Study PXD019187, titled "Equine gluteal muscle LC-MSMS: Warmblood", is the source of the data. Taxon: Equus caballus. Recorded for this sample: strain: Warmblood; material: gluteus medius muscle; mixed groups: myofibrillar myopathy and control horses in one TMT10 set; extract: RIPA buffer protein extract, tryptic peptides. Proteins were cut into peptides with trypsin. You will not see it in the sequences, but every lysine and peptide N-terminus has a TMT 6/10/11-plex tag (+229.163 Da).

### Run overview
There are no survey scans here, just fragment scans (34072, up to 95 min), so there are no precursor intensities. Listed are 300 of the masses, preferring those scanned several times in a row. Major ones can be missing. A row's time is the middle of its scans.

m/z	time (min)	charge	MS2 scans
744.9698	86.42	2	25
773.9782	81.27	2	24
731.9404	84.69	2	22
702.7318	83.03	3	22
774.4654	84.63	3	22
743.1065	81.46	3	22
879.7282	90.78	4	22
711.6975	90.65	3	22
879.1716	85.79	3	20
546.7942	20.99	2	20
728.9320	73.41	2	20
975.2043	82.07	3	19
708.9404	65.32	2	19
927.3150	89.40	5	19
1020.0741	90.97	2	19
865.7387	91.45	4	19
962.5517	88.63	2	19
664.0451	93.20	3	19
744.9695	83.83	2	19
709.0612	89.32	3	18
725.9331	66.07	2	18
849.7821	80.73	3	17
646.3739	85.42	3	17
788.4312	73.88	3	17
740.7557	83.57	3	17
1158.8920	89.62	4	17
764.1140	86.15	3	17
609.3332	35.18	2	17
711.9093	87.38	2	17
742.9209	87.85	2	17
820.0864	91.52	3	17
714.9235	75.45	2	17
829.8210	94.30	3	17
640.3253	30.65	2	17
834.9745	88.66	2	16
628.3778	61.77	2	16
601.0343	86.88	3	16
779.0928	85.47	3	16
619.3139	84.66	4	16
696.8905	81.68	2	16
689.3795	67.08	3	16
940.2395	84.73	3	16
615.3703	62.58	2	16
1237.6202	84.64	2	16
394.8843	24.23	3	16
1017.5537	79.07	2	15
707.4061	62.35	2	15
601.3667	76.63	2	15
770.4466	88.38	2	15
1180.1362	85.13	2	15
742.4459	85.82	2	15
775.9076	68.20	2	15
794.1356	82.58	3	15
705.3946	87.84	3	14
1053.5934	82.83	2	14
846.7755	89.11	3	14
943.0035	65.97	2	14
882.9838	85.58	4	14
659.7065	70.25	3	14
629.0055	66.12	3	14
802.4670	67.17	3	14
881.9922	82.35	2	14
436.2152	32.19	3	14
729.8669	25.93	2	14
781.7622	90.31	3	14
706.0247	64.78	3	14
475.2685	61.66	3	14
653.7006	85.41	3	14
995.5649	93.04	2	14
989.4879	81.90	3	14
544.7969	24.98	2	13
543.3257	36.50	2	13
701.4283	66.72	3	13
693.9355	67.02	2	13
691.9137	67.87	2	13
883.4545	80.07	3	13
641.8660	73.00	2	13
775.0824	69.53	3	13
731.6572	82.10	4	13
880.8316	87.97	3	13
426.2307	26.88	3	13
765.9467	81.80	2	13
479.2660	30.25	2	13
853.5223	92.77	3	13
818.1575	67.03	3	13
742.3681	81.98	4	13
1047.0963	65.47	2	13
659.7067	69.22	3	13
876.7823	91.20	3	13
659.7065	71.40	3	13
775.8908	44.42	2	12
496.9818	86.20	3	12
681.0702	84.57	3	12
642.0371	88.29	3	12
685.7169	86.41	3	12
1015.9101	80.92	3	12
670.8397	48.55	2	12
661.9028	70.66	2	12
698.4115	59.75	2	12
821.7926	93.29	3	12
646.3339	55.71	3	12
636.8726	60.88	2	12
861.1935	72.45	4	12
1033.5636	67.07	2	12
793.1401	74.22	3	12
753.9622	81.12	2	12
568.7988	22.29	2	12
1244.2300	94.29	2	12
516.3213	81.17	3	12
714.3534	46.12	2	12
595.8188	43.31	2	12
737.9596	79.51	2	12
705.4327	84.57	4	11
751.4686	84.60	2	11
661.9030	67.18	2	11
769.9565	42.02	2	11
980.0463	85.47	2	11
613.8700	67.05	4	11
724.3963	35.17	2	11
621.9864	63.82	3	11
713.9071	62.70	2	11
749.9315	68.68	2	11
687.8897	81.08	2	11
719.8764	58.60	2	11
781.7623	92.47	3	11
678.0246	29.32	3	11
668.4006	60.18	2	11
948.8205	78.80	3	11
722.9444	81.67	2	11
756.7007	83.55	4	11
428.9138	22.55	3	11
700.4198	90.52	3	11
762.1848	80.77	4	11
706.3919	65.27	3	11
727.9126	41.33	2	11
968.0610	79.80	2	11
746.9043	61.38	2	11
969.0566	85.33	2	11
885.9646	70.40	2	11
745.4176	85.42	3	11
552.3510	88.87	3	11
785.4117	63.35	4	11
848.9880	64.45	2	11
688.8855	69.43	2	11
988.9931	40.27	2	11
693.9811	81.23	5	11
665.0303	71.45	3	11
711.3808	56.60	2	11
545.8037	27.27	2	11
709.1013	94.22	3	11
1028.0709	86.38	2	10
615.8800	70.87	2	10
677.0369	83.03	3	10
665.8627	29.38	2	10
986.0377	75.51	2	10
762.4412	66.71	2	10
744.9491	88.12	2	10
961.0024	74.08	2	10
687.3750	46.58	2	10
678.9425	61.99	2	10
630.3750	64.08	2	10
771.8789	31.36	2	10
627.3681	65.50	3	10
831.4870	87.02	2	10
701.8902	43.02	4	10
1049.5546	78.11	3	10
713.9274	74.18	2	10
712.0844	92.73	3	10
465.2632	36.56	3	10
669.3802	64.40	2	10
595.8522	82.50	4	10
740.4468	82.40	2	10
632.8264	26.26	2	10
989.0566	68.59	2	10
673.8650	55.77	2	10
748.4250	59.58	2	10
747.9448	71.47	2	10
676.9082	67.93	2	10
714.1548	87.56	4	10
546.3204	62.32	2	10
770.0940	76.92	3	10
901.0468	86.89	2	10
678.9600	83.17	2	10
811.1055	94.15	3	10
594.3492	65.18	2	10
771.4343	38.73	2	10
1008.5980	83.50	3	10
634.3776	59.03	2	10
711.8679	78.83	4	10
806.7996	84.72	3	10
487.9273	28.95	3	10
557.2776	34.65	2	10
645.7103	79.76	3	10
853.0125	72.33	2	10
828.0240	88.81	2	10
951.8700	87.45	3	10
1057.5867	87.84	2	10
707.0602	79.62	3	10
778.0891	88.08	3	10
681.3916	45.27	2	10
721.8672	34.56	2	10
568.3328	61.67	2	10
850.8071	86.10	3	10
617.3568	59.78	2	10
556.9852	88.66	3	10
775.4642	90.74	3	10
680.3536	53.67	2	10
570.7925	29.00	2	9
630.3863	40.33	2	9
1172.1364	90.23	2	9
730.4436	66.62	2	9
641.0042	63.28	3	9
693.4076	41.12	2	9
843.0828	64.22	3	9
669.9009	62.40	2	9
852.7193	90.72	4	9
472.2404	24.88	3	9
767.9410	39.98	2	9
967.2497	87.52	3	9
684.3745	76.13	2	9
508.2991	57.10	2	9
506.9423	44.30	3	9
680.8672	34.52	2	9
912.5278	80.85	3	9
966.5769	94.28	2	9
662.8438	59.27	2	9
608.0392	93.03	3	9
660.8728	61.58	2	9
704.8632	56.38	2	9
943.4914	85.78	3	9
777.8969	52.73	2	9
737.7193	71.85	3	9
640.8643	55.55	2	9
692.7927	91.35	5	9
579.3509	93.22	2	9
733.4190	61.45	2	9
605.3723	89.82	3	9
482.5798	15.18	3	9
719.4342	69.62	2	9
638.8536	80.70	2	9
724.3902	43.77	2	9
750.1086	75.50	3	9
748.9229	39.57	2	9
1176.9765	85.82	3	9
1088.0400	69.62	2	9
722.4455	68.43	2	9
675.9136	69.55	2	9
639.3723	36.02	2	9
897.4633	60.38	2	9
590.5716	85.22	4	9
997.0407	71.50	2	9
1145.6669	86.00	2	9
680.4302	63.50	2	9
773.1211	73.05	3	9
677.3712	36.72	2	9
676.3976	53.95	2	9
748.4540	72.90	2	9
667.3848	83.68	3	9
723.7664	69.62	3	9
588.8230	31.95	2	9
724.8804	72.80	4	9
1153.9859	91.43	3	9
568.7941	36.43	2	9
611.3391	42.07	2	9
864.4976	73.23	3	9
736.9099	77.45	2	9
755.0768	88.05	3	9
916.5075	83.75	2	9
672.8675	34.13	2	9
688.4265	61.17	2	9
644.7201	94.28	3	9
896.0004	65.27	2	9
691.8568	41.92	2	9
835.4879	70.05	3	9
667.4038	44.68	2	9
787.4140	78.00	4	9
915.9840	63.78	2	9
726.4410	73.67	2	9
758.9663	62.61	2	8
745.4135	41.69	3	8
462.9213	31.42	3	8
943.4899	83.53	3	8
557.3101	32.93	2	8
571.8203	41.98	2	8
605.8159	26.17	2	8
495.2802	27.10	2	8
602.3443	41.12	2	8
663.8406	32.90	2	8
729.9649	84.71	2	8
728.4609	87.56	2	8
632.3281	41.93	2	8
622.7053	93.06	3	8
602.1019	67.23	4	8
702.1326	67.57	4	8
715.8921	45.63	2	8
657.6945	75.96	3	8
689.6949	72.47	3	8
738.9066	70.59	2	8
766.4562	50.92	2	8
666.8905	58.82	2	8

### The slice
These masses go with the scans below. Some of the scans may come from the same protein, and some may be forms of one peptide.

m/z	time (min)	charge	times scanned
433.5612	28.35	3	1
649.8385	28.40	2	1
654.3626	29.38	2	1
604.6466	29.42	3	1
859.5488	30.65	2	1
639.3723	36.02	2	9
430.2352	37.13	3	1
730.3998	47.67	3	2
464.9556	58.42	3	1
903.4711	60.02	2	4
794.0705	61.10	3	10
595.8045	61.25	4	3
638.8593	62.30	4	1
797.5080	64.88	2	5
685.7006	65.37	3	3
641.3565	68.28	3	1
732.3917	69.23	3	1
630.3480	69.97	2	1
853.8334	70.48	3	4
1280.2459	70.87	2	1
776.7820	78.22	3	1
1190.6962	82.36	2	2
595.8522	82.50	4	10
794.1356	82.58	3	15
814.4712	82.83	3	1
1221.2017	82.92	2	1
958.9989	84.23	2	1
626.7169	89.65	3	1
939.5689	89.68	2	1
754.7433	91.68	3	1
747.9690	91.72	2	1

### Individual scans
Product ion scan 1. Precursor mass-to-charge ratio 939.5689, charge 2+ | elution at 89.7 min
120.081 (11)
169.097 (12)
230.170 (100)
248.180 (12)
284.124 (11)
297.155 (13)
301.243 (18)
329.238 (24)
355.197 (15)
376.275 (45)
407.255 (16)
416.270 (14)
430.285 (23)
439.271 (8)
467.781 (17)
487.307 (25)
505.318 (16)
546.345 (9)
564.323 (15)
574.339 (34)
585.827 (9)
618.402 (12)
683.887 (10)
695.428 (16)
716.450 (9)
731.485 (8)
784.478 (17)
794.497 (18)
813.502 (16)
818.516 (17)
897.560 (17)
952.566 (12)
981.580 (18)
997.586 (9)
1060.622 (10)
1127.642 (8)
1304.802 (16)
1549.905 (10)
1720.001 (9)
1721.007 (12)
Best candidate: VSASPLLYSLIEK
How sure: 99%
Next best: none in contention
From: Transferrin receptor protein 1 (TFRC, Q2V905)
Identified fragments:
* 230.170 = tag ion
* 301.243 = a1
* 329.238 = b1
* 376.275 = y1
* 416.270 = b2
* 487.307 = b3
* 505.318 = y2
* 546.345 = a4
* 574.339 = b4
* 618.402 = y3
* 731.485 = y4
* 784.478 = b6
* 818.516 = y5
* 897.560 = b7
* 981.580 = y6
* 1060.622 = b8
* 1304.802 = y9
* 1549.905 = y12

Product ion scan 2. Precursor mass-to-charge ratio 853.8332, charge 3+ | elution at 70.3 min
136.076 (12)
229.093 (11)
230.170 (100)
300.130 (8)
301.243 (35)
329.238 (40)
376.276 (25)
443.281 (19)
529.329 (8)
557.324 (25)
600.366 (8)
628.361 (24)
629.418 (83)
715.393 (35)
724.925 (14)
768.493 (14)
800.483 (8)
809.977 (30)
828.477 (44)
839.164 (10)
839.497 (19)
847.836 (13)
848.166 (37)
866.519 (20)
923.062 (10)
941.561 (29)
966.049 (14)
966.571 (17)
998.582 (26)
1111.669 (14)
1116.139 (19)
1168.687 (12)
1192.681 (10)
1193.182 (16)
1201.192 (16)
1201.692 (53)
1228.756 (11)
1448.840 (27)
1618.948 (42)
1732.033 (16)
Best candidate: VNNASLIGLGYTQTLRPGVK
How sure: 99%
Next best: none in contention
From: Non-selective voltage-gated ion channel VDAC3 (VDAC3, A0A3Q2LEJ5)
Identified fragments:
* 136.076 = imm Y
* 229.093 = int NN
* 230.170 = tag ion
* 300.130 = int NNA
* 301.243 = a1
* 329.238 = b1
* 376.276 = y1
* 443.281 = b2
* 529.329 = a3
* 557.324 = b3
* 600.366 = a4
* 628.361 = b4
* 629.418 = y4
* 715.393 = b5
* 724.925 = y11^2
* 768.493 = y5-NH3
* 800.483 = a6
* 809.977 = y13^2
* 828.477 = b6
* 847.836 = p-H2O^3
* 848.166 = p-NH3^3
* 866.519 = y14^2
* 923.062 = y15^2
* 941.561 = b7
* 966.049 = b16^2
* 966.571 = y16^2
* 998.582 = b8
* 1111.669 = b9
* 1116.139 = y19^2
* 1168.687 = b10
* 1228.756 = y9
* 1448.840 = y11
* 1618.948 = y13
* 1732.033 = y14

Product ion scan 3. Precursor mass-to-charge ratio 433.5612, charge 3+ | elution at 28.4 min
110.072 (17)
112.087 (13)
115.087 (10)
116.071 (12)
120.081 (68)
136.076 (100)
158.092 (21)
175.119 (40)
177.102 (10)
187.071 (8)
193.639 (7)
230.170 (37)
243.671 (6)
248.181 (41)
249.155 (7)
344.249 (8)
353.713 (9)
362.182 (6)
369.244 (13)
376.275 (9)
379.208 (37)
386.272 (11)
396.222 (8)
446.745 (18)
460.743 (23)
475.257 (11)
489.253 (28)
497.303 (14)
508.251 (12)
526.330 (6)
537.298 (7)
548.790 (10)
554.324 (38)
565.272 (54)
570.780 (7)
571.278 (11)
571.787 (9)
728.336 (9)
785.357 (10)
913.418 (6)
Best candidate: RQGYGEGFR
How sure: 99%
Next best: none in contention
From: small monomeric GTPase (SAR1B, F6QPV3)
Identified fragments:
* 112.087 = imm R-NH3
* 120.081 = imm F
* 136.076 = imm Y
* 158.092 = y1-NH3
* 175.119 = y1
* 187.071 = int GE
* 193.639 = b1^2
* 230.170 = tag ion
* 249.155 = b2-NH3^2
* 362.182 = y3-NH3
* 379.208 = y3
* 386.272 = b1
* 396.222 = b5^2
* 460.743 = b6^2
* 489.253 = b7^2
* 497.303 = b2-NH3
* 508.251 = y4
* 554.324 = b3-NH3
* 565.272 = y5
* 728.336 = y6
* 785.357 = y7
* 913.418 = y8

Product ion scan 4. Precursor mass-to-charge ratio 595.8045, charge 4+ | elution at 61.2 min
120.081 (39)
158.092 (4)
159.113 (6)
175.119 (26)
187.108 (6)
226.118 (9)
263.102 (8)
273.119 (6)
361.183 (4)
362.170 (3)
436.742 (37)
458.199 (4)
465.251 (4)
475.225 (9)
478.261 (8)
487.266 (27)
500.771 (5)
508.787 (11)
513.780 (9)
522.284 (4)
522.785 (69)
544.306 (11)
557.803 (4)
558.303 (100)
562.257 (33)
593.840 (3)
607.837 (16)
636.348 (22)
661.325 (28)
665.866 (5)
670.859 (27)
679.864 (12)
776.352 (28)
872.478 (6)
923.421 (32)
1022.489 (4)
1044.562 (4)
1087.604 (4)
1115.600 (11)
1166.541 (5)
Best candidate: RGTGGVDTAAVGSVFDVSNADR
How sure: 99%
Next best: none in contention
From: Creatine kinase M-type (CKM, F7BR99)
Identified fragments:
* 120.081 = imm F
* 158.092 = y1-NH3
* 159.113 = int SV-CO
* 175.119 = y1
* 187.108 = int SV
* 263.102 = int FD
* 273.119 = y2-NH3
* 361.183 = y3
* 362.170 = int VFD
* 436.742 = b7^2
* 458.199 = y4-NH3
* 475.225 = y4
* 478.261 = b8-H2O^2
* 487.266 = b8^2
* 513.780 = b9-H2O^2
* 522.785 = b9^2
* 558.303 = b10^2
* 562.257 = y5
* 607.837 = b11^2
* 636.348 = b12^2
* 661.325 = y6
* 670.859 = b13-H2O^2
* 679.864 = b13^2
* 776.352 = y7
* 872.478 = b7
* 923.421 = y8
* 1022.489 = y9
* 1044.562 = b9
* 1087.604 = a10
* 1115.600 = b10
* 1166.541 = y11

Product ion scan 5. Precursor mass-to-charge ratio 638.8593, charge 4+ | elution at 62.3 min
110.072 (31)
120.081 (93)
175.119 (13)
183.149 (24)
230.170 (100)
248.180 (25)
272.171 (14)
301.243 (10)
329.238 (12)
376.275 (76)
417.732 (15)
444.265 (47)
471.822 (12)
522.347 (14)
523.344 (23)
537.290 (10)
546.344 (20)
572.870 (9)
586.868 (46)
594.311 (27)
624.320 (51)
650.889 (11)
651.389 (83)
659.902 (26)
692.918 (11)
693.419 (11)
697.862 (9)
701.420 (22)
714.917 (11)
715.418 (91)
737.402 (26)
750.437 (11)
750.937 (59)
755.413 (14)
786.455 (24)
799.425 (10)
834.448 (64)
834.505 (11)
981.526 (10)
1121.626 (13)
Best candidate: KLLETEEQAAFPLGGTHPR
How sure: 99%
Next best: none in contention
From: Amine oxidase (G6PC1, F7DLT3)
Identified fragments:
* 110.072 = imm H
* 120.081 = imm F
* 175.119 = y1
* 230.170 = tag ion
* 272.171 = y2
* 417.732 = y8^2
* 471.822 = b4^2
* 522.347 = b5^2
* 586.868 = b6^2
* 624.320 = y6
* 651.389 = b7^2
* 715.418 = b8^2
* 737.402 = y7
* 750.937 = b9^2
* 786.455 = b10^2
* 981.526 = y9

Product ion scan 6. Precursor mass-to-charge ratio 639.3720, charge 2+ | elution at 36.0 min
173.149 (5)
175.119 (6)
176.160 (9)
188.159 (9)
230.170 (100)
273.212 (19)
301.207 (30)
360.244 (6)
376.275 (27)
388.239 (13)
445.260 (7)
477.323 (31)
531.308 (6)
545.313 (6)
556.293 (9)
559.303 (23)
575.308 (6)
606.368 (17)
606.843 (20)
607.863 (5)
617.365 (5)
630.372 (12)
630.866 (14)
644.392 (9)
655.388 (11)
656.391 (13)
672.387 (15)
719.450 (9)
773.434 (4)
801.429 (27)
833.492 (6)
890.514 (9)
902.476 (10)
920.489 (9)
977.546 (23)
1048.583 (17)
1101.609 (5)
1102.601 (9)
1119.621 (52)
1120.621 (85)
Best candidate: ASGNLETK
How sure: 99%
Next best: none in contention
From: Non-selective voltage-gated ion channel VDAC3 (VDAC3, A0A3Q2LEJ5)
Identified fragments:
* 230.170 = tag ion
* 273.212 = a1
* 301.207 = b1
* 360.244 = a2
* 376.275 = y1
* 388.239 = b2
* 445.260 = b3
* 477.323 = y2
* 531.308 = a4
* 559.303 = b4
* 606.368 = y3
* 630.372 = p-H2O^2
* 630.866 = p-NH3^2
* 644.392 = a5
* 672.387 = b5
* 719.450 = y4
* 773.434 = a6
* 801.429 = b6
* 833.492 = y5
* 890.514 = y6
* 902.476 = b7
* 977.546 = y7

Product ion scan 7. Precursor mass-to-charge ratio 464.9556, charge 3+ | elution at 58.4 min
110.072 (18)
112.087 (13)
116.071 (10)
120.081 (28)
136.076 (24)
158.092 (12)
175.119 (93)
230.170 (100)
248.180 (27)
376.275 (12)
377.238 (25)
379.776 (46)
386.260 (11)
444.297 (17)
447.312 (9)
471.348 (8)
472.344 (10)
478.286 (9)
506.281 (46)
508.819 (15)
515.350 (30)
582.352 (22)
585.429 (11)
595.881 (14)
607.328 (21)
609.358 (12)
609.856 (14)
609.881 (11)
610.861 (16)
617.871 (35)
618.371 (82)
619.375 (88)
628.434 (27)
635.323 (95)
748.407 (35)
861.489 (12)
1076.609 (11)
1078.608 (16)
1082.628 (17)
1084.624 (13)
Best candidate: FEEILKR
How sure: 99%
Next best: none in contention
From: Creatine kinase M-type (CKM, F7BR99)
Identified fragments:
* 112.087 = imm R-NH3
* 120.081 = imm F
* 158.092 = y1-NH3
* 175.119 = y1
* 230.170 = tag ion
* 377.238 = b1
* 379.776 = y4^2
* 444.297 = y5^2
* 471.348 = int LK
* 478.286 = a2
* 506.281 = b2
* 508.819 = y6^2
* 515.350 = y2-NH3
* 607.328 = a3
* 609.881 = b6^2
* 628.434 = y3-NH3
* 635.323 = b3
* 748.407 = b4
* 861.489 = b5

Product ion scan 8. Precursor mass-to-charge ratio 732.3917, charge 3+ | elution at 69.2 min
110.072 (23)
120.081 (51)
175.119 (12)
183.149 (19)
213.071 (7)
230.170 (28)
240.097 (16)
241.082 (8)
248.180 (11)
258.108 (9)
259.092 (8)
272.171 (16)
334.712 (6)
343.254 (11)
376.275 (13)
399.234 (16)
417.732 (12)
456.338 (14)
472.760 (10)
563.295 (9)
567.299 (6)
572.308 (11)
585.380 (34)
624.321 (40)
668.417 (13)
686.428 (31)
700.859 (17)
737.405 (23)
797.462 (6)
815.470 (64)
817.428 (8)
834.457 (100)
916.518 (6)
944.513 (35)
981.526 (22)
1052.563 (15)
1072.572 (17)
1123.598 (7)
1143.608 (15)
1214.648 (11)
Relative to scan 5, the neutral mass is about 357.25 Da lighter. Shared peaks include scan 5's y1, y2, y6, y7, y8^2 and y9.
Best candidate: LLETEEQAAFPLGGTHPR
How sure: 99%
Next best: none in contention
From: Amine oxidase (G6PC1, F7DLT3)
Identified fragments:
* 110.072 = imm H
* 120.081 = imm F
* 175.119 = y1
* 230.170 = tag ion
* 240.097 = int EQ-H2O
* 241.082 = int EE-H2O
* 258.108 = int EQ
* 259.092 = int EE
* 272.171 = y2
* 343.254 = b1
* 417.732 = y8^2
* 456.338 = b2
* 563.295 = int PLGGTH
* 567.299 = y5
* 585.380 = b3
* 624.321 = y6
* 668.417 = b4-H2O
* 686.428 = b4
* 737.405 = y7
* 797.462 = b5-H2O
* 815.470 = b5
* 817.428 = y8-NH3
* 834.457 = y8
* 916.518 = a6
* 944.513 = b6
* 981.526 = y9
* 1052.563 = y10
* 1072.572 = b7
* 1123.598 = y11
* 1143.608 = b8
* 1214.648 = b9

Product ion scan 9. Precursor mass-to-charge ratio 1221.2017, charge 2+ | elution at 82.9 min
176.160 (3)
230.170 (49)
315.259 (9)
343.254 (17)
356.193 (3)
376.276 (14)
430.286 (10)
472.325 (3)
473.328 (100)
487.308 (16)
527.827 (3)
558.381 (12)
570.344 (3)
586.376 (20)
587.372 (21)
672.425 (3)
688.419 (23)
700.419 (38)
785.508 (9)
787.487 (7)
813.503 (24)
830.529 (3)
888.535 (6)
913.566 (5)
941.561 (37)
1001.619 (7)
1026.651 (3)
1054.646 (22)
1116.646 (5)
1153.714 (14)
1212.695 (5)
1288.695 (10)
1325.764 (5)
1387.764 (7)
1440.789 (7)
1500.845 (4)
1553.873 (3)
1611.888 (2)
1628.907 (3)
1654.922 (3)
Best candidate: SPQLTQSVSMVLQLRLQQR
How sure: 90%
Next best: none in contention
From: Myocardin related transcription factor B (MRTFB, F6YSC6)
Identified fragments:
* 230.170 = tag ion
* 700.419 = y5
* 813.503 = y6
* 941.561 = y7
* 1054.646 = y8
* 1153.714 = y9

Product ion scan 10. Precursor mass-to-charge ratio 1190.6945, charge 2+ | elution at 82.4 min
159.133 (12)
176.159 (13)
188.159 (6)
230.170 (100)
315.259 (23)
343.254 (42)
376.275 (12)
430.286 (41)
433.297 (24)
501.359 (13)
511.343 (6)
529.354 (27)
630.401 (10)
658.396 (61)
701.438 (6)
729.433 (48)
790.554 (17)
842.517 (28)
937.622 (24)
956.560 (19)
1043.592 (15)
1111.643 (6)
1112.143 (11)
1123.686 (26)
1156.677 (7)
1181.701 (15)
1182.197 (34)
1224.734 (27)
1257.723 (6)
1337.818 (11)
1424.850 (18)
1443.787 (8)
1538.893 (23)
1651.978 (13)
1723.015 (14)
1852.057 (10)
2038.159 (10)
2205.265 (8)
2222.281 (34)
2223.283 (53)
Best candidate: LSVEALNSLTGEFKGK
How sure: 99%
Next best: none in contention
From: Creatine kinase M-type (CKM, F7BR99)
Identified fragments:
* 230.170 = tag ion
* 315.259 = a1
* 343.254 = b1
* 376.275 = y1
* 430.286 = b2
* 433.297 = y2
* 501.359 = a3
* 511.343 = b3-H2O
* 529.354 = b3
* 630.401 = a4
* 658.396 = b4
* 701.438 = a5
* 729.433 = b5
* 790.554 = y3
* 842.517 = b6
* 937.622 = y4
* 956.560 = b7
* 1043.592 = b8
* 1123.686 = y6
* 1156.677 = b9
* 1181.701 = p-H2O^2
* 1182.197 = p-NH3^2
* 1224.734 = y7
* 1257.723 = b10
* 1337.818 = y8
* 1424.850 = y9
* 1443.787 = b12
* 1538.893 = y10
* 1651.978 = y11
* 1723.015 = y12
* 1852.057 = y13
* 2038.159 = y15

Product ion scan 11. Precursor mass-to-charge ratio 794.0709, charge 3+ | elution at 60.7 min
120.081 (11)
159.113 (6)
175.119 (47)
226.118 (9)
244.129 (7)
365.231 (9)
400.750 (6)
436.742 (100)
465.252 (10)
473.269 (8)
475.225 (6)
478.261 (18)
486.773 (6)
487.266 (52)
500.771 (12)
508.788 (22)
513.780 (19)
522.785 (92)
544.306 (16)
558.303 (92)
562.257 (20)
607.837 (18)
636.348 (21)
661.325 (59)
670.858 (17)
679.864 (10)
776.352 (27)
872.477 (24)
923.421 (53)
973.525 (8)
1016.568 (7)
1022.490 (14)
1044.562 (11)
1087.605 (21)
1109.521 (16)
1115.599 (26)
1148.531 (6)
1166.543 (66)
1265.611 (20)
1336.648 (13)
The same neutral mass as scan 4, in a different charge state. Shared peaks include that scan's y1, y4, y5, y6, y7, y8, y9 and y11.
Best candidate: RGTGGVDTAAVGSVFDVSNADR
How sure: 99%
Next best: none in contention
From: Creatine kinase M-type (CKM, F7BR99)
Identified fragments:
* 120.081 = imm F
* 175.119 = y1
* 226.118 = int TAA-H2O
* 244.129 = int TAA
* 436.742 = b7^2
* 475.225 = y4
* 478.261 = b8-H2O^2
* 487.266 = b8^2
* 513.780 = b9-H2O^2
* 522.785 = b9^2
* 558.303 = b10^2
* 562.257 = y5
* 607.837 = b11^2
* 636.348 = b12^2
* 661.325 = y6
* 670.858 = b13-H2O^2
* 679.864 = b13^2
* 776.352 = y7
* 872.477 = b7
* 923.421 = y8
* 973.525 = b8
* 1016.568 = a9
* 1022.490 = y9
* 1044.562 = b9
* 1087.605 = a10
* 1109.521 = y10
* 1115.599 = b10
* 1148.531 = y11-H2O
* 1166.543 = y11
* 1265.611 = y12
* 1336.648 = y13

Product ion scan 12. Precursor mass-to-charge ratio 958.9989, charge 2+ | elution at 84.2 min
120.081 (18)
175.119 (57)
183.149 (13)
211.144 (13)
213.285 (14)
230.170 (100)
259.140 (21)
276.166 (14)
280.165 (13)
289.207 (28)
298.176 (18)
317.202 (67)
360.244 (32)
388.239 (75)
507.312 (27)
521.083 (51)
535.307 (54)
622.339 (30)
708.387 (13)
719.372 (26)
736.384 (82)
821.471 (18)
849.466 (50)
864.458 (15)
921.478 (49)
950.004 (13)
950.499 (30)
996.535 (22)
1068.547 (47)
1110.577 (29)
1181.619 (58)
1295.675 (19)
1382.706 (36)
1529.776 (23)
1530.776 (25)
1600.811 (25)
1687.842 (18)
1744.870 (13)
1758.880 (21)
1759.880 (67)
Best candidate: SAFSNLFGGAPLSYTR
How sure: 99%
Next best: none in contention
From: Transferrin receptor protein 1 (TFRC, Q2V905)
Identified fragments:
* 120.081 = imm F
* 175.119 = y1
* 183.149 = int PL-CO
* 211.144 = int PL
* 230.170 = tag ion
* 259.140 = y2-NH3
* 276.166 = y2
* 280.165 = int PLS-H2O
* 289.207 = a1
* 298.176 = int PLS
* 317.202 = b1
* 360.244 = a2
* 388.239 = b2
* 507.312 = a3
* 535.307 = b3
* 622.339 = b4
* 708.387 = a5
* 719.372 = y6-NH3
* 736.384 = b5
* 821.471 = a6
* 849.466 = b6
* 864.458 = y8
* 921.478 = y9
* 950.004 = p-H2O^2
* 950.499 = p-NH3^2
* 996.535 = b7
* 1068.547 = y10
* 1110.577 = b9
* 1181.619 = b10
* 1295.675 = y12
* 1382.706 = y13
* 1529.776 = y14
* 1530.776 = y14 13C
* 1600.811 = y15

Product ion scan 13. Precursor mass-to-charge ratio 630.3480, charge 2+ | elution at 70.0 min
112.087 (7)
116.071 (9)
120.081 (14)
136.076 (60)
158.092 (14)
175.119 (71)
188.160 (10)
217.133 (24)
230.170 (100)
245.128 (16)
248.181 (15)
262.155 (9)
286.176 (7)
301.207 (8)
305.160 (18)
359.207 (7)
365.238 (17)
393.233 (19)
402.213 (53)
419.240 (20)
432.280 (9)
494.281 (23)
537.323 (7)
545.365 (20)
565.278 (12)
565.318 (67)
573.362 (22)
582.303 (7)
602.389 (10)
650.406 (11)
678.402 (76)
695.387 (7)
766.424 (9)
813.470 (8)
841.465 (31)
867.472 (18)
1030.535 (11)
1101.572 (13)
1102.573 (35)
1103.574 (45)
Best candidate: YTALYPFR
How sure: 99%
Next best: none in contention
From: Large ribosomal subunit protein uL4m (MRPL4, F6WYA2)
Identified fragments:
* 112.087 = imm R-NH3
* 120.081 = imm F
* 136.076 = imm Y
* 158.092 = y1-NH3
* 175.119 = y1
* 217.133 = int PF-CO
* 230.170 = tag ion
* 245.128 = int PF
* 286.176 = int TAL
* 305.160 = y2-NH3
* 365.238 = a1
* 393.233 = b1
* 402.213 = y3-NH3
* 419.240 = y3
* 494.281 = b2
* 537.323 = a3
* 565.278 = y4-NH3
* 565.318 = b3
* 582.303 = y4
* 650.406 = a4
* 678.402 = b4
* 695.387 = y5
* 766.424 = y6
* 813.470 = a5
* 841.465 = b5
* 867.472 = y7

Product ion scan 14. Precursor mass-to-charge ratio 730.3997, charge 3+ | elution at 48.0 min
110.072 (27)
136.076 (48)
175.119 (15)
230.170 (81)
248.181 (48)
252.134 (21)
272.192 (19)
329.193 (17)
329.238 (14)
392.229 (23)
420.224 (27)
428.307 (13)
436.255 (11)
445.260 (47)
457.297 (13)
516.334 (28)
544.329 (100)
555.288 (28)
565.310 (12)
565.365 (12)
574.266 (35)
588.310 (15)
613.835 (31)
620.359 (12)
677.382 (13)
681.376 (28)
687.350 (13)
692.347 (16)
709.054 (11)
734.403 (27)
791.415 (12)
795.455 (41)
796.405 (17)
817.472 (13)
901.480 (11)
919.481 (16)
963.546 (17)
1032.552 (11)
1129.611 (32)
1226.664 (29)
Best candidate: SQVPPGPAPPLQVHPEGPR
How sure: 99%
Next best: none in contention
From: Amine oxidase (G6PC1, F7DLT3)
Identified fragments:
* 110.072 = imm H
* 175.119 = y1
* 230.170 = tag ion
* 252.134 = int PPG
* 329.193 = y3
* 420.224 = int PPGPA
* 436.255 = int PPLQ
* 445.260 = b2
* 516.334 = a3
* 544.329 = b3
* 555.288 = y5
* 565.310 = y10^2
* 613.835 = y11^2
* 692.347 = y6
* 791.415 = y7
* 795.455 = b6
* 919.481 = y8
* 963.546 = b8
* 1032.552 = y9
* 1129.611 = y10
* 1226.664 = y11

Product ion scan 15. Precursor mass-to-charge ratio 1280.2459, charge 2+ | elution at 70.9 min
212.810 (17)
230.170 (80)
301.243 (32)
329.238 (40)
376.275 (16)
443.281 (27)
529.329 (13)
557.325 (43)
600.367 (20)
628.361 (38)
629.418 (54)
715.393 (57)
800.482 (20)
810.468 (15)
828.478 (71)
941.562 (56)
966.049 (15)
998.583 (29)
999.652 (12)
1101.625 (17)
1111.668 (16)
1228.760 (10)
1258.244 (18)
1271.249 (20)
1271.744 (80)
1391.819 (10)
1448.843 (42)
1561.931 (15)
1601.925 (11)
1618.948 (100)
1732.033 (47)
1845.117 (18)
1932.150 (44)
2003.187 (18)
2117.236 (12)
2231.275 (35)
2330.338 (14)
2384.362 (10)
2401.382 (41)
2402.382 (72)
The same neutral mass as scan 2, at another charge. Shared peaks include that scan's b9, b16^2, y1, y4, y9, y11, y13 and y14.
Best candidate: VNNASLIGLGYTQTLRPGVK
How sure: 99%
Next best: none in contention
From: Non-selective voltage-gated ion channel VDAC3 (VDAC3, A0A3Q2LEJ5)
Identified fragments:
* 230.170 = tag ion
* 301.243 = a1
* 329.238 = b1
* 376.275 = y1
* 443.281 = b2
* 529.329 = a3
* 557.325 = b3
* 600.367 = a4
* 628.361 = b4
* 629.418 = y4
* 715.393 = b5
* 800.482 = a6
* 810.468 = b6-H2O
* 828.478 = b6
* 941.562 = b7
* 966.049 = b16^2
* 998.583 = b8
* 999.652 = y7
* 1111.668 = b9
* 1228.760 = y9
* 1271.249 = p-H2O^2
* 1271.744 = p-NH3^2
* 1391.819 = y10
* 1448.843 = y11
* 1561.931 = y12
* 1601.925 = y13-NH3
* 1618.948 = y13
* 1732.033 = y14
* 1845.117 = y15
* 1932.150 = y16
* 2003.187 = y17
* 2117.236 = y18
* 2231.275 = y19

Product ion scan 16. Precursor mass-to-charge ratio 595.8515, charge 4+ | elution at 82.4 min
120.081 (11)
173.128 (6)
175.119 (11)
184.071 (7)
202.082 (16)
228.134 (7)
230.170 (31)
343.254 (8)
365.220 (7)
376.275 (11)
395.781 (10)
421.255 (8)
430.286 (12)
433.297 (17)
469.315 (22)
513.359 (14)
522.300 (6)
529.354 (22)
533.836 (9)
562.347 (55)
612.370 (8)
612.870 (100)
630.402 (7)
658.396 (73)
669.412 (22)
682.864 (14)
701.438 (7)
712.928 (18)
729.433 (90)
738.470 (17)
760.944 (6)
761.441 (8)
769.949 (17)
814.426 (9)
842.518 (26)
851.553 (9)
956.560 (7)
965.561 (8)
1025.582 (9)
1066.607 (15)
The same neutral mass as scan 10, in a different charge state and at about the same time. Recurring here: that scan's b2, b3, b4, b5, b6, b7, y1 and y2.
Best candidate: LSVEALNSLTGEFKGK
How sure: 99%
Next best: none in contention
From: Creatine kinase M-type (CKM, F7BR99)
Identified fragments:
* 120.081 = imm F
* 184.071 = int NS-H2O
* 202.082 = int NS
* 228.134 = int LN
* 230.170 = tag ion
* 343.254 = b1
* 376.275 = y1
* 395.781 = y3^2
* 430.286 = b2
* 433.297 = y2
* 469.315 = y4^2
* 529.354 = b3
* 533.836 = y5^2
* 562.347 = y6^2
* 612.870 = y7^2
* 630.402 = a4
* 658.396 = b4
* 669.412 = y8^2
* 701.438 = a5
* 712.928 = y9^2
* 729.433 = b5
* 760.944 = y10-H2O^2
* 761.441 = y10-NH3^2
* 769.949 = y10^2
* 842.518 = b6
* 956.560 = b7
* 965.561 = b14-H2O^2
* 1025.582 = b8-H2O

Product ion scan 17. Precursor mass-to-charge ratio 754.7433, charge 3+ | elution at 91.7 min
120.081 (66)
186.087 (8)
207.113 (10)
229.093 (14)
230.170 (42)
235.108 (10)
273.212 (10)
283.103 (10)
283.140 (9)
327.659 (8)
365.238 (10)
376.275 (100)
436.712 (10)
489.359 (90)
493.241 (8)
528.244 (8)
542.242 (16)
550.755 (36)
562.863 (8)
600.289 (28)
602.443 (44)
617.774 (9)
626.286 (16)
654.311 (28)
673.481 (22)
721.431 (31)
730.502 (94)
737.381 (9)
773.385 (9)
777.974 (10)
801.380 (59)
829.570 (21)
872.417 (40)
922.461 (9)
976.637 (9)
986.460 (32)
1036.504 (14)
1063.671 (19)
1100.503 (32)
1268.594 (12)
Best candidate: YM(+15.99)GGFANNVSFVGALLK
How sure: 99%
Next best: none in contention
From: NADH dehydrogenase [ubiquinone] 1 beta subcomplex subunit 3 (NDUFB3, F6UVC1)
Identified fragments:
* 120.081 = imm F
* 186.087 = int AN
* 207.113 = int SF-CO
* 229.093 = int NN
* 230.170 = tag ion
* 235.108 = int SF
* 365.238 = a1
* 376.275 = y1
* 489.359 = y2
* 602.443 = y3
* 654.311 = b4
* 673.481 = y4
* 730.502 = y5
* 737.381 = b5-CH4SO
* 773.385 = a5
* 801.380 = b5
* 829.570 = y6
* 872.417 = b6
* 922.461 = b7-CH4SO
* 976.637 = y7
* 986.460 = b7
* 1036.504 = b8-CH4SO
* 1063.671 = y8
* 1100.503 = b8
* 1268.594 = b10-H2O

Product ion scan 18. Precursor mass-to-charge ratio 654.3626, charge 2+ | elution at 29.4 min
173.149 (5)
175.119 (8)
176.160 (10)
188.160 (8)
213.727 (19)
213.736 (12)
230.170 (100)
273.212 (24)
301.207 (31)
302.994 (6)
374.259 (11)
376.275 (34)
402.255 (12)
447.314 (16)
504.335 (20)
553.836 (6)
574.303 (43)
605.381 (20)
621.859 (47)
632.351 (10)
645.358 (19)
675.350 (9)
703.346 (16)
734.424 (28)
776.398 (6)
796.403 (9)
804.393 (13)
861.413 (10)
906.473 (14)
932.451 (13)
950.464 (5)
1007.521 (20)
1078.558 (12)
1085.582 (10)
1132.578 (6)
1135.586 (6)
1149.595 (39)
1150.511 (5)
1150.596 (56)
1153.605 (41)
Best candidate: ATGDETGAK
How sure: 99%
Next best: none in contention
From: Small ribosomal subunit protein eS1 (RPS3A, F6Z1Z7)
Identified fragments:
* 230.170 = tag ion
* 273.212 = a1
* 301.207 = b1
* 374.259 = a2
* 376.275 = y1
* 402.255 = b2
* 447.314 = y2
* 504.335 = y3
* 574.303 = b4
* 605.381 = y4
* 645.358 = p-H2O^2
* 675.350 = a5
* 703.346 = b5
* 734.424 = y5
* 776.398 = a6
* 804.393 = b6
* 861.413 = b7
* 906.473 = y7
* 932.451 = b8
* 1007.521 = y8

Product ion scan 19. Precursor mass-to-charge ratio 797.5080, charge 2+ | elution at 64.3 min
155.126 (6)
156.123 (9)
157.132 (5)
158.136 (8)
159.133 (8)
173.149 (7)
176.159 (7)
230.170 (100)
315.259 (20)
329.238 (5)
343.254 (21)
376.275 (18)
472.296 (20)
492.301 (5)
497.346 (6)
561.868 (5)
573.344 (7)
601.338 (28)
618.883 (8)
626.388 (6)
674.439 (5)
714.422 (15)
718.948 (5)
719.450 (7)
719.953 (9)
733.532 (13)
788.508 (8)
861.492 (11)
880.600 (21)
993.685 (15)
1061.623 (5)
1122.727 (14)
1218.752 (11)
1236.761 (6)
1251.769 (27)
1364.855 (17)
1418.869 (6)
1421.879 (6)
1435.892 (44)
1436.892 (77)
Best candidate: IEEIFKK
How sure: 99%
Next best: none in contention
From: Creatine kinase M-type (CKM, F7BR99)
Identified fragments:
* 230.170 = tag ion
* 315.259 = a1
* 343.254 = b1
* 376.275 = y1
* 472.296 = b2
* 497.346 = y4^2
* 561.868 = y5^2
* 573.344 = a3
* 601.338 = b3
* 626.388 = y6^2
* 714.422 = b4
* 733.532 = y2
* 788.508 = p-H2O^2
* 861.492 = b5
* 880.600 = y3
* 993.685 = y4
* 1122.727 = y5
* 1218.752 = b6
* 1251.769 = y6

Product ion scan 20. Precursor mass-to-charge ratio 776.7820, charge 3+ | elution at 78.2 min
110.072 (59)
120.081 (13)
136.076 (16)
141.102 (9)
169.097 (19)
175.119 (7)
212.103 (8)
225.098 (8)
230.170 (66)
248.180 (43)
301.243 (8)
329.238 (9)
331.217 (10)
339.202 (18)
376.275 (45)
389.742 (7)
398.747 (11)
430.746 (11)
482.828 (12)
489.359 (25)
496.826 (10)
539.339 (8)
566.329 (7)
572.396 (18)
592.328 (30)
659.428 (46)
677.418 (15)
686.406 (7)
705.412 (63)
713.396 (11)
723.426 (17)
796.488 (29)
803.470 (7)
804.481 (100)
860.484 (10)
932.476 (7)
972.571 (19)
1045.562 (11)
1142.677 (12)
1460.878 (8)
Best candidate: TFNLVPAIGLNVHSM(+15.99)LK
How sure: 99%
Next best: none in contention
From: Large ribosomal subunit protein uL4m (MRPL4, F6WYA2)
Identified fragments:
* 110.072 = imm H
* 120.081 = imm F
* 141.102 = int PA-CO
* 169.097 = int PA
* 225.098 = int HS
* 230.170 = tag ion
* 331.217 = b1
* 339.202 = int PAIG
* 376.275 = y1
* 398.747 = y5-CH4SO^2
* 430.746 = y5^2
* 489.359 = y2
* 566.329 = int PAIGLN
* 572.396 = y3-CH4SO
* 592.328 = b3
* 659.428 = y4-CH4SO
* 677.418 = a4
* 705.412 = b4
* 723.426 = y4
* 796.488 = y5-CH4SO
* 803.470 = b13^2
* 804.481 = b5
* 860.484 = y5
* 972.571 = b7
* 1142.677 = b9
* 1460.878 = y12-CH4SO

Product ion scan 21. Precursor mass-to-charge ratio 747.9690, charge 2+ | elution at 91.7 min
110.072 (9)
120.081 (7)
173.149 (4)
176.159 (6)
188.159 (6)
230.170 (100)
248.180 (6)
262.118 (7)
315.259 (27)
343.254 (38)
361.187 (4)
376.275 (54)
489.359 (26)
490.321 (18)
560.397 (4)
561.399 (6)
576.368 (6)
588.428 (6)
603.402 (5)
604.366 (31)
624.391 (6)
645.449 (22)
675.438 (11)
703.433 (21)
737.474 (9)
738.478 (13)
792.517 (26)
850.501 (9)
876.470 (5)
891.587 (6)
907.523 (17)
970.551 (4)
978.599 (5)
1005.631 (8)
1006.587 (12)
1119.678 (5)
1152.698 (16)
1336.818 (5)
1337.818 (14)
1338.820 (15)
Best candidate: IFNVFGVIK
How sure: 99%
Next best: none in contention
From: Transferrin receptor protein 1 (TFRC, Q2V905)
Identified fragments:
* 120.081 = imm F
* 230.170 = tag ion
* 262.118 = int FN
* 315.259 = a1
* 343.254 = b1
* 361.187 = int FNV
* 376.275 = y1
* 489.359 = y2
* 490.321 = b2
* 576.368 = a3
* 588.428 = y3
* 604.366 = b3
* 645.449 = y4
* 675.438 = a4
* 703.433 = b4
* 792.517 = y5
* 850.501 = b5
* 891.587 = y6
* 907.523 = b6
* 978.599 = a7
* 1005.631 = y7
* 1006.587 = b7
* 1119.678 = b8
* 1152.698 = y8

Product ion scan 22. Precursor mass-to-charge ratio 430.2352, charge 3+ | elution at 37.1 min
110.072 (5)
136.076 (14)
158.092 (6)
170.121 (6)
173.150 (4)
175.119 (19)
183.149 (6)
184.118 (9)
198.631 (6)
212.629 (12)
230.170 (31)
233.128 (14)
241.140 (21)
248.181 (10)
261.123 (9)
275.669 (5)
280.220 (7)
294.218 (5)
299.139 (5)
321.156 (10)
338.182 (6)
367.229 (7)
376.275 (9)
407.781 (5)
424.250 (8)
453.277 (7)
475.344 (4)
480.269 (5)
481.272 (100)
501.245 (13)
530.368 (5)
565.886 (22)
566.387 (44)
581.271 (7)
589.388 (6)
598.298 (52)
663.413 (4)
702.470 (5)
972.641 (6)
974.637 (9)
Best candidate: HGGPLPYYR
How sure: 99%
Next best: none in contention
From: Amine oxidase (G6PC1, F7DLT3)
Identified fragments:
* 110.072 = imm H
* 136.076 = imm Y
* 158.092 = y1-NH3
* 175.119 = y1
* 184.118 = b1^2
* 212.629 = b2^2
* 230.170 = tag ion
* 233.128 = int PY-CO
* 241.140 = b3^2
* 261.123 = int PY
* 321.156 = y2-NH3
* 338.182 = y2
* 367.229 = b1
* 424.250 = b2
* 453.277 = a3
* 481.272 = b3
* 501.245 = y3
* 581.271 = y4-NH3
* 598.298 = y4

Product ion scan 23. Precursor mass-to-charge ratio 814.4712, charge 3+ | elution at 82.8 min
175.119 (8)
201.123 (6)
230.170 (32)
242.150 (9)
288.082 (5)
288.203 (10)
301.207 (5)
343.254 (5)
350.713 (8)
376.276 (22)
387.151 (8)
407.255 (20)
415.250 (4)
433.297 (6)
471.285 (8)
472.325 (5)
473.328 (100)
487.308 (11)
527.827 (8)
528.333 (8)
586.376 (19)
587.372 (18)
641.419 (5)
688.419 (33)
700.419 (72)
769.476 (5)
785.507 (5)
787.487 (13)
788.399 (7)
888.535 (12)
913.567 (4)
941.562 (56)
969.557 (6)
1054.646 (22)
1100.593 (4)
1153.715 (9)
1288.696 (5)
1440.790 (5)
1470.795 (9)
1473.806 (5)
Same neutral mass as scan 9, in a different charge state and at about the same time. Recurring here: scan 9's y5, y7, y8 and y9.
Best candidate: SPQLTQSVSMVLQLRLQQR
How sure: 60%
Next best: AELKQAAGEQEPKAGAR, probability 5%
From: Myocardin related transcription factor B (MRTFB, F6YSC6), if the peptide is right
Identified fragments (first sequence):
* 175.119 = y1
* 230.170 = tag ion
* 350.713 = y5^2
* 407.255 = y6^2
* 471.285 = y7^2
* 527.827 = y8^2
* 700.419 = y5
* 941.562 = y7
* 1054.646 = y8
* 1153.715 = y9
Probable co-eluting peptide: ANLLQAEIEELR, 2+, precursor 814.46. Ions: y2 288.203, b2 415.250, b3 528.333, b4 641.419, b5 769.476, b7 969.557, y9 1100.593

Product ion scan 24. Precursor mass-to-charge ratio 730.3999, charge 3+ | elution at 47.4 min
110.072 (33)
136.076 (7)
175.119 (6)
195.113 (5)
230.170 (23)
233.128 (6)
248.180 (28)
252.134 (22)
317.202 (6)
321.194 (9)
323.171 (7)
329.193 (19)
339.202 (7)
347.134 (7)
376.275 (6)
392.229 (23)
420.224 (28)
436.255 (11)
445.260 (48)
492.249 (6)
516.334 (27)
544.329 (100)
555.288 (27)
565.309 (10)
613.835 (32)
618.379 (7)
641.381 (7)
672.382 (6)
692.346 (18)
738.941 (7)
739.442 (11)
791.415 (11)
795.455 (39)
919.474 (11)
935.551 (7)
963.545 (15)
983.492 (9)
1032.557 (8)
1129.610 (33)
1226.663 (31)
The same precursor as scan 14. Shared peaks include scan 14's y6, y7, y8, y9, y10, y10^2, y11 and y11^2.
Best candidate: SQVPPGPAPPLQVHPEGPR
How sure: 99%
Next best: none in contention
From: Amine oxidase (G6PC1, F7DLT3)
Identified fragments:
* 110.072 = imm H
* 175.119 = y1
* 195.113 = int PP
* 230.170 = tag ion
* 252.134 = int PPG
* 317.202 = b1
* 323.171 = int PGPA
* 329.193 = y3
* 339.202 = int PLQ
* 420.224 = int PPGPA
* 436.255 = int PPLQ
* 445.260 = b2
* 516.334 = a3
* 544.329 = b3
* 555.288 = y5
* 565.309 = y10^2
* 613.835 = y11^2
* 641.381 = b4
* 672.382 = int PPLQVH
* 692.346 = y6
* 791.415 = y7
* 795.455 = b6
* 919.474 = y8
* 935.551 = a8
* 963.545 = b8
* 1032.557 = y9
* 1129.610 = y10
* 1226.663 = y11

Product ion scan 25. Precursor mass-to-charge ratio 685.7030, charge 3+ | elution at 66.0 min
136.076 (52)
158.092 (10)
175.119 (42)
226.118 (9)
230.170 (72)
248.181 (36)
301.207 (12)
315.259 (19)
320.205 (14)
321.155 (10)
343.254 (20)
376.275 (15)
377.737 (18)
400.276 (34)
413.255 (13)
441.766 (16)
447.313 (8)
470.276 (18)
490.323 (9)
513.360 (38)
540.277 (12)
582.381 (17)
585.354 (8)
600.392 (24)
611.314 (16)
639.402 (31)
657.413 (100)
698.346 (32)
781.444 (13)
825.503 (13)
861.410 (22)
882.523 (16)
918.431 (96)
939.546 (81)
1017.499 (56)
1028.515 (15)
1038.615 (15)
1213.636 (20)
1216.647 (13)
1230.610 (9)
Best candidate: AVLSGPAGGVVGYSATTYR
How sure: 99%
Next best: none in contention
From: 5-oxoprolinase, ATP-hydrolysing (OPLAH, A0A9L0RMX3)
Identified fragments:
* 136.076 = imm Y
* 158.092 = y1-NH3
* 175.119 = y1
* 226.118 = int GPA
* 230.170 = tag ion
* 301.207 = b1
* 321.155 = y2-NH3
* 400.276 = b2
* 513.360 = b3
* 540.277 = y4
* 582.381 = b4-H2O
* 600.392 = b4
* 611.314 = y5
* 639.402 = b5-H2O
* 657.413 = b5
* 698.346 = y6
* 825.503 = b7
* 861.410 = y7
* 882.523 = b8
* 918.431 = y8
* 939.546 = b9
* 1017.499 = y9
* 1038.615 = b10
* 1230.610 = y12

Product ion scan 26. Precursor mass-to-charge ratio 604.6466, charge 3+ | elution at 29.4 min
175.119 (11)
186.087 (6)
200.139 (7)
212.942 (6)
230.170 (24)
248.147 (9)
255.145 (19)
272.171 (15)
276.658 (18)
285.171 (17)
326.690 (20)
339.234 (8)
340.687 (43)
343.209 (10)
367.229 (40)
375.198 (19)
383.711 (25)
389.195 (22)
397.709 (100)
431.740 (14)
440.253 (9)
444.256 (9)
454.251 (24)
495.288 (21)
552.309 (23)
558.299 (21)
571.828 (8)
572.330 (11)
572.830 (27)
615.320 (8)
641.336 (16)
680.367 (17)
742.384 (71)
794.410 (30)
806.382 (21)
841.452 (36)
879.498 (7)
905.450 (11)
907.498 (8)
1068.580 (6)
Best candidate: HQGQNLVTM(+15.99)NTAPR
How sure: 99%
Next best: none in contention
From: Amine oxidase (G6PC1, F7DLT3)
Identified fragments:
* 175.119 = y1
* 186.087 = int QG
* 230.170 = tag ion
* 248.147 = b2^2
* 255.145 = y2-NH3
* 272.171 = y2
* 276.658 = b3^2
* 339.234 = a1
* 340.687 = b4^2
* 343.209 = y3
* 367.229 = b1
* 389.195 = b5-NH3^2
* 397.709 = b5^2
* 444.256 = y4
* 454.251 = b6^2
* 495.288 = b2
* 552.309 = b3
* 558.299 = y5
* 641.336 = y6-CH4SO
* 680.367 = b4
* 742.384 = y7-CH4SO
* 794.410 = b5
* 806.382 = y7
* 841.452 = y8-CH4SO
* 879.498 = a6
* 905.450 = y8
* 907.498 = b6
* 1068.580 = y10-CH4SO

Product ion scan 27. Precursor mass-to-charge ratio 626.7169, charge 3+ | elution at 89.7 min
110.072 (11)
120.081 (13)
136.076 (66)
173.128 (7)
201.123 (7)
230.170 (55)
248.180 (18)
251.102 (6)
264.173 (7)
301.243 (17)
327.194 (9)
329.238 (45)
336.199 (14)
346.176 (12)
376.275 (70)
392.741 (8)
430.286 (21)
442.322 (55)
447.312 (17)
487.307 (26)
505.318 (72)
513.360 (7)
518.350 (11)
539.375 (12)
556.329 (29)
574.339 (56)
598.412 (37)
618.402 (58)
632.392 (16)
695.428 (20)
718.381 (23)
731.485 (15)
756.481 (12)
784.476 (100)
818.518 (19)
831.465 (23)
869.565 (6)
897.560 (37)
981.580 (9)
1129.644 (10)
The same neutral mass as scan 1, at another charge and at about the same time. The peaks in common include that scan's b6, b7, y1, y2, y3, y4, y5 and y6.
Best candidate: VSASPLLYSLIEK
How sure: 99%
Next best: none in contention
From: Transferrin receptor protein 1 (TFRC, Q2V905)
Identified fragments:
* 136.076 = imm Y
* 173.128 = int SL-CO
* 201.123 = int SL
* 230.170 = tag ion
* 251.102 = int YS
* 301.243 = a1
* 329.238 = b1
* 376.275 = y1
* 487.307 = b3
* 505.318 = y2
* 556.329 = b4-H2O
* 574.339 = b4
* 618.402 = y3
* 731.485 = y4
* 756.481 = a6
* 784.476 = b6
* 818.518 = y5
* 869.565 = a7
* 897.560 = b7
* 981.580 = y6
* 1129.644 = b9-H2O

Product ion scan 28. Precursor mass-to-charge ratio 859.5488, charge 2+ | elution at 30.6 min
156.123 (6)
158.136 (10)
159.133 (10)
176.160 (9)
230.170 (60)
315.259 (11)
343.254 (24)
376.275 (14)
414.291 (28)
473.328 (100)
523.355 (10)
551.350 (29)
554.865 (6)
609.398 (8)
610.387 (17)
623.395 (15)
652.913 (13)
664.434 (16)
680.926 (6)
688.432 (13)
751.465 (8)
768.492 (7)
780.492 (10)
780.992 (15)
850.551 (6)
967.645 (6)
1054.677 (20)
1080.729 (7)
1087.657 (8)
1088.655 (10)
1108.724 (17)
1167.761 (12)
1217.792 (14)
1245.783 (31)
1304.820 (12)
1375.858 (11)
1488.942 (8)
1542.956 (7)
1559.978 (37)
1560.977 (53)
Best candidate: LAHLSKHPK
How sure: 99%
Next best: none in contention
From: Creatine kinase M-type (CKM, F7BR99)
Identified fragments:
* 230.170 = tag ion
* 315.259 = a1
* 343.254 = b1
* 376.275 = y1
* 414.291 = b2
* 473.328 = y2
* 523.355 = a3
* 551.350 = b3
* 554.865 = b6^2
* 610.387 = y3
* 623.395 = b7^2
* 652.913 = y7^2
* 664.434 = b4
* 688.432 = y8^2
* 751.465 = b5
* 850.551 = p-H2O^2
* 967.645 = y4
* 1054.677 = y5
* 1080.729 = a6
* 1108.724 = b6
* 1167.761 = y6
* 1217.792 = a7
* 1245.783 = b7
* 1304.820 = y7
* 1375.858 = y8

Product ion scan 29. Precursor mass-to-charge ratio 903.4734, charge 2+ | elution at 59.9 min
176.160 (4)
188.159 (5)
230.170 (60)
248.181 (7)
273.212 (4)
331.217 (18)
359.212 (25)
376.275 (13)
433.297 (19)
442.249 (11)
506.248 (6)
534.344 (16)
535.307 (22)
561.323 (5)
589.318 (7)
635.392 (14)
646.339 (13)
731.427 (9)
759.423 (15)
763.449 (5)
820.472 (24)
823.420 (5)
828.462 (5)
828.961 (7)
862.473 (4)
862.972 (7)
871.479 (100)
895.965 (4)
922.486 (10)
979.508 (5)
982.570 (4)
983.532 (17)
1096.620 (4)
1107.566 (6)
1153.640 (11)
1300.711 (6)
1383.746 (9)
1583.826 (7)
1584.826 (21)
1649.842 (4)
Best candidate: EM(+15.99)FGLYGQTTGK
How sure: 99%
Next best: none in contention
From: small monomeric GTPase (SAR1B, F6QPV3)
Identified fragments:
* 230.170 = tag ion
* 331.217 = a1
* 359.212 = b1
* 376.275 = y1
* 433.297 = y2
* 442.249 = b2-CH4SO
* 506.248 = b2
* 534.344 = y3
* 589.318 = b3-CH4SO
* 635.392 = y4
* 646.339 = b4-CH4SO
* 759.423 = b5-CH4SO
* 763.449 = y5
* 820.472 = y6
* 823.420 = b5
* 871.479 = p-CH4SO^2
* 922.486 = b6-CH4SO
* 979.508 = b7-CH4SO
* 983.532 = y7
* 1096.620 = y8
* 1107.566 = b8-CH4SO
* 1153.640 = y9
* 1300.711 = y10
* 1383.746 = y11-CH4SO

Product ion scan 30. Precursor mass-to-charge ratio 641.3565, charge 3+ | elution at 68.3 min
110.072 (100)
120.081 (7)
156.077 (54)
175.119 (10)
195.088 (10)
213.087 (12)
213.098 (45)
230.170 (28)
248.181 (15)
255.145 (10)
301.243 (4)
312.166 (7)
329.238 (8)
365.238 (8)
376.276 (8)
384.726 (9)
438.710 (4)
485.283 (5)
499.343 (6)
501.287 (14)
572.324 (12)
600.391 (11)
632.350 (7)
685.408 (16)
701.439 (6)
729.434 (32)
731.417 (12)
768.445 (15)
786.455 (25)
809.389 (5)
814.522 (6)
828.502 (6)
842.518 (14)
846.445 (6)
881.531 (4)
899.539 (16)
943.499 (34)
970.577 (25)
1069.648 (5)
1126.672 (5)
Best candidate: VGLTELHPDVFAAAPR
How sure: 99%
Next best: none in contention
From: Large ribosomal subunit protein uL4m (MRPL4, F6WYA2)
Identified fragments:
* 110.072 = imm H
* 120.081 = imm F
* 175.119 = y1
* 213.087 = int PD
* 230.170 = tag ion
* 255.145 = y2-NH3
* 301.243 = a1
* 329.238 = b1
* 485.283 = y5
* 499.343 = b3
* 600.391 = b4
* 632.350 = y6
* 701.439 = a5
* 729.434 = b5
* 731.417 = y7
* 814.522 = a6
* 842.518 = b6
* 846.445 = y8
* 943.499 = y9

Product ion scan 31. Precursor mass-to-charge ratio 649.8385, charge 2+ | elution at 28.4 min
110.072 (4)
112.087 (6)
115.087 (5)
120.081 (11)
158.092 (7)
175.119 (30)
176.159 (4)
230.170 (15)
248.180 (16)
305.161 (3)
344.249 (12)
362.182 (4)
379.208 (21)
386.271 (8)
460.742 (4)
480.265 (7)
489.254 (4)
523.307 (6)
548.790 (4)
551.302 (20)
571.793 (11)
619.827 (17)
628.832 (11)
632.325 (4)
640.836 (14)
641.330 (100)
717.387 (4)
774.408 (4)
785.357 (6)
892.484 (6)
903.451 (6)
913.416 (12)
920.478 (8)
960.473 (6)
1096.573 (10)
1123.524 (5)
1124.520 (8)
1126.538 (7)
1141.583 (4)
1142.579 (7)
The same neutral mass as scan 3, at another charge and at about the same time. The peaks in common include that scan's b1, b6^2, b7^2, y1, y3, y7 and y8.
Best candidate: RQGYGEGFR
How sure: 99%
Next best: none in contention
From: small monomeric GTPase (SAR1B, F6QPV3)
Identified fragments:
* 112.087 = imm R-NH3
* 120.081 = imm F
* 158.092 = y1-NH3
* 175.119 = y1
* 230.170 = tag ion
* 305.161 = y2-NH3
* 362.182 = y3-NH3
* 379.208 = y3
* 386.271 = b1
* 460.742 = b6^2
* 489.254 = b7^2
* 640.836 = p-H2O^2
* 641.330 = p-NH3^2
* 717.387 = b4-NH3
* 774.408 = b5-NH3
* 785.357 = y7
* 892.484 = a6
* 903.451 = b6-NH3
* 913.416 = y8
* 920.478 = b6
* 960.473 = b7-NH3

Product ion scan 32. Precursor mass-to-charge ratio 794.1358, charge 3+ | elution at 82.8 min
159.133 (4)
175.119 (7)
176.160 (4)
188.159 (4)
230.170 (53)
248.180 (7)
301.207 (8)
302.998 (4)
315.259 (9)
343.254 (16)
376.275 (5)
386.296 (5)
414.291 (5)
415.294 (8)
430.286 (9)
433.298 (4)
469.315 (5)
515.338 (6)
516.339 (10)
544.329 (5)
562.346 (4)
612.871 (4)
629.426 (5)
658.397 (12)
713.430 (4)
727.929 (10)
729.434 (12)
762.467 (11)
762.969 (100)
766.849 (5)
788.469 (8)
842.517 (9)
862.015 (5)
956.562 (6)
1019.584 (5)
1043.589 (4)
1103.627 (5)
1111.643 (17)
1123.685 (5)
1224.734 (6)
Same neutral mass as scan 16, at another charge and at about the same time. Shared peaks include that scan's b5, b6, b7, y1, y2, y4^2, y6^2 and y7^2.
Best candidate: LSVEALNSLTGEFKGK
How sure: 99%
Next best: none in contention
From: Creatine kinase M-type (CKM, F7BR99)
Identified fragments:
* 230.170 = tag ion
* 315.259 = a1
* 343.254 = b1
* 376.275 = y1
* 430.286 = b2
* 433.298 = y2
* 469.315 = y4^2
* 562.346 = y6^2
* 612.871 = y7^2
* 658.397 = b4
* 729.434 = b5
* 788.469 = p-NH3^3
* 842.517 = b6
* 862.015 = y12^2
* 956.562 = b7
* 1019.584 = y15^2
* 1043.589 = b8
* 1123.685 = y6
* 1224.734 = y7

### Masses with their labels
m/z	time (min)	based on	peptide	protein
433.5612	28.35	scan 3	RQGYGEGFR	SAR1B
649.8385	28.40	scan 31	RQGYGEGFR	SAR1B
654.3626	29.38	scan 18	ATGDETGAK	RPS3A
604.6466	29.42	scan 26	HQGQNLVTM(+15.99)NTAPR	G6PC1
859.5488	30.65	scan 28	LAHLSKHPK	CKM
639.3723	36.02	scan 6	ASGNLETK	VDAC3
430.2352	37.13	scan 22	HGGPLPYYR	G6PC1
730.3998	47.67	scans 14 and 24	SQVPPGPAPPLQVHPEGPR	G6PC1
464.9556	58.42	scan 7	FEEILKR	CKM
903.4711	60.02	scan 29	EM(+15.99)FGLYGQTTGK	SAR1B
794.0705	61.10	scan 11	RGTGGVDTAAVGSVFDVSNADR	CKM
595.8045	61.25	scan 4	RGTGGVDTAAVGSVFDVSNADR	CKM
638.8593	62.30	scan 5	KLLETEEQAAFPLGGTHPR	G6PC1
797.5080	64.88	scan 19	IEEIFKK	CKM
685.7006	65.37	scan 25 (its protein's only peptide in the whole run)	AVLSGPAGGVVGYSATTYR	OPLAH (rests on one peptide)
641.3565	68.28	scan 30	VGLTELHPDVFAAAPR	MRPL4
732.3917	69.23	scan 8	LLETEEQAAFPLGGTHPR	G6PC1
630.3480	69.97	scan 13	YTALYPFR	MRPL4
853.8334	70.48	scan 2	VNNASLIGLGYTQTLRPGVK	VDAC3
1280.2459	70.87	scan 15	VNNASLIGLGYTQTLRPGVK	VDAC3
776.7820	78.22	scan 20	TFNLVPAIGLNVHSM(+15.99)LK	MRPL4
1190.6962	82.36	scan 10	LSVEALNSLTGEFKGK	CKM
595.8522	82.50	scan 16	LSVEALNSLTGEFKGK	CKM
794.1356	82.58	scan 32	LSVEALNSLTGEFKGK	CKM
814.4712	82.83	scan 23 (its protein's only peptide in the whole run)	SPQLTQSVSMVLQLRLQQR (uncertain)	MRTFB, if the peptide is right (rests on one peptide)
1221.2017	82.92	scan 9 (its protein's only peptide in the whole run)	SPQLTQSVSMVLQLRLQQR	MRTFB (rests on one peptide)
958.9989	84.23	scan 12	SAFSNLFGGAPLSYTR	TFRC
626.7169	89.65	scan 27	VSASPLLYSLIEK	TFRC
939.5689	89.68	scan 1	VSASPLLYSLIEK	TFRC
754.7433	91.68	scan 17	YM(+15.99)GGFANNVSFVGALLK	NDUFB3
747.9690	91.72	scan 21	IFNVFGVIK	TFRC

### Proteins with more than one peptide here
- Scans 1, 12, 21 and 27: 3 peptides of Transferrin receptor protein 1 (TFRC, Q2V905). These scans cover residues 6-21, 393-401 and 503-515 of its 767 residues.
- Scans 2, 6 and 15: 2 peptides of Non-selective voltage-gated ion channel VDAC3 (VDAC3, A0A3Q2LEJ5). These scans cover residues 57-64 and 240-259 of its 286 residues.
- Scans 3, 29 and 31: 2 peptides of small monomeric GTPase (SAR1B, F6QPV3). These scans cover residues 149-160 and 183-191 of its 209 residues.
- Scans 4, 7, 10, 11, 16, 19, 28 and 32: 5 peptides of Creatine kinase M-type (CKM, F7BR99). These scans cover residues 157-172, 260-266, 299-314 and 320-341 of its 381 residues.
- Scans 5, 8, 14, 22, 24 and 26: 5 peptides of Amine oxidase (G6PC1, F7DLT3). These scans cover residues 159-167, 202-215, 303-321 and 595-613 of its 791 residues.
- Scans 13, 20 and 30: 3 peptides of Large ribosomal subunit protein uL4m (MRPL4, F6WYA2). These scans cover residues 83-98, 297-313 and 338-345 of its 352 residues.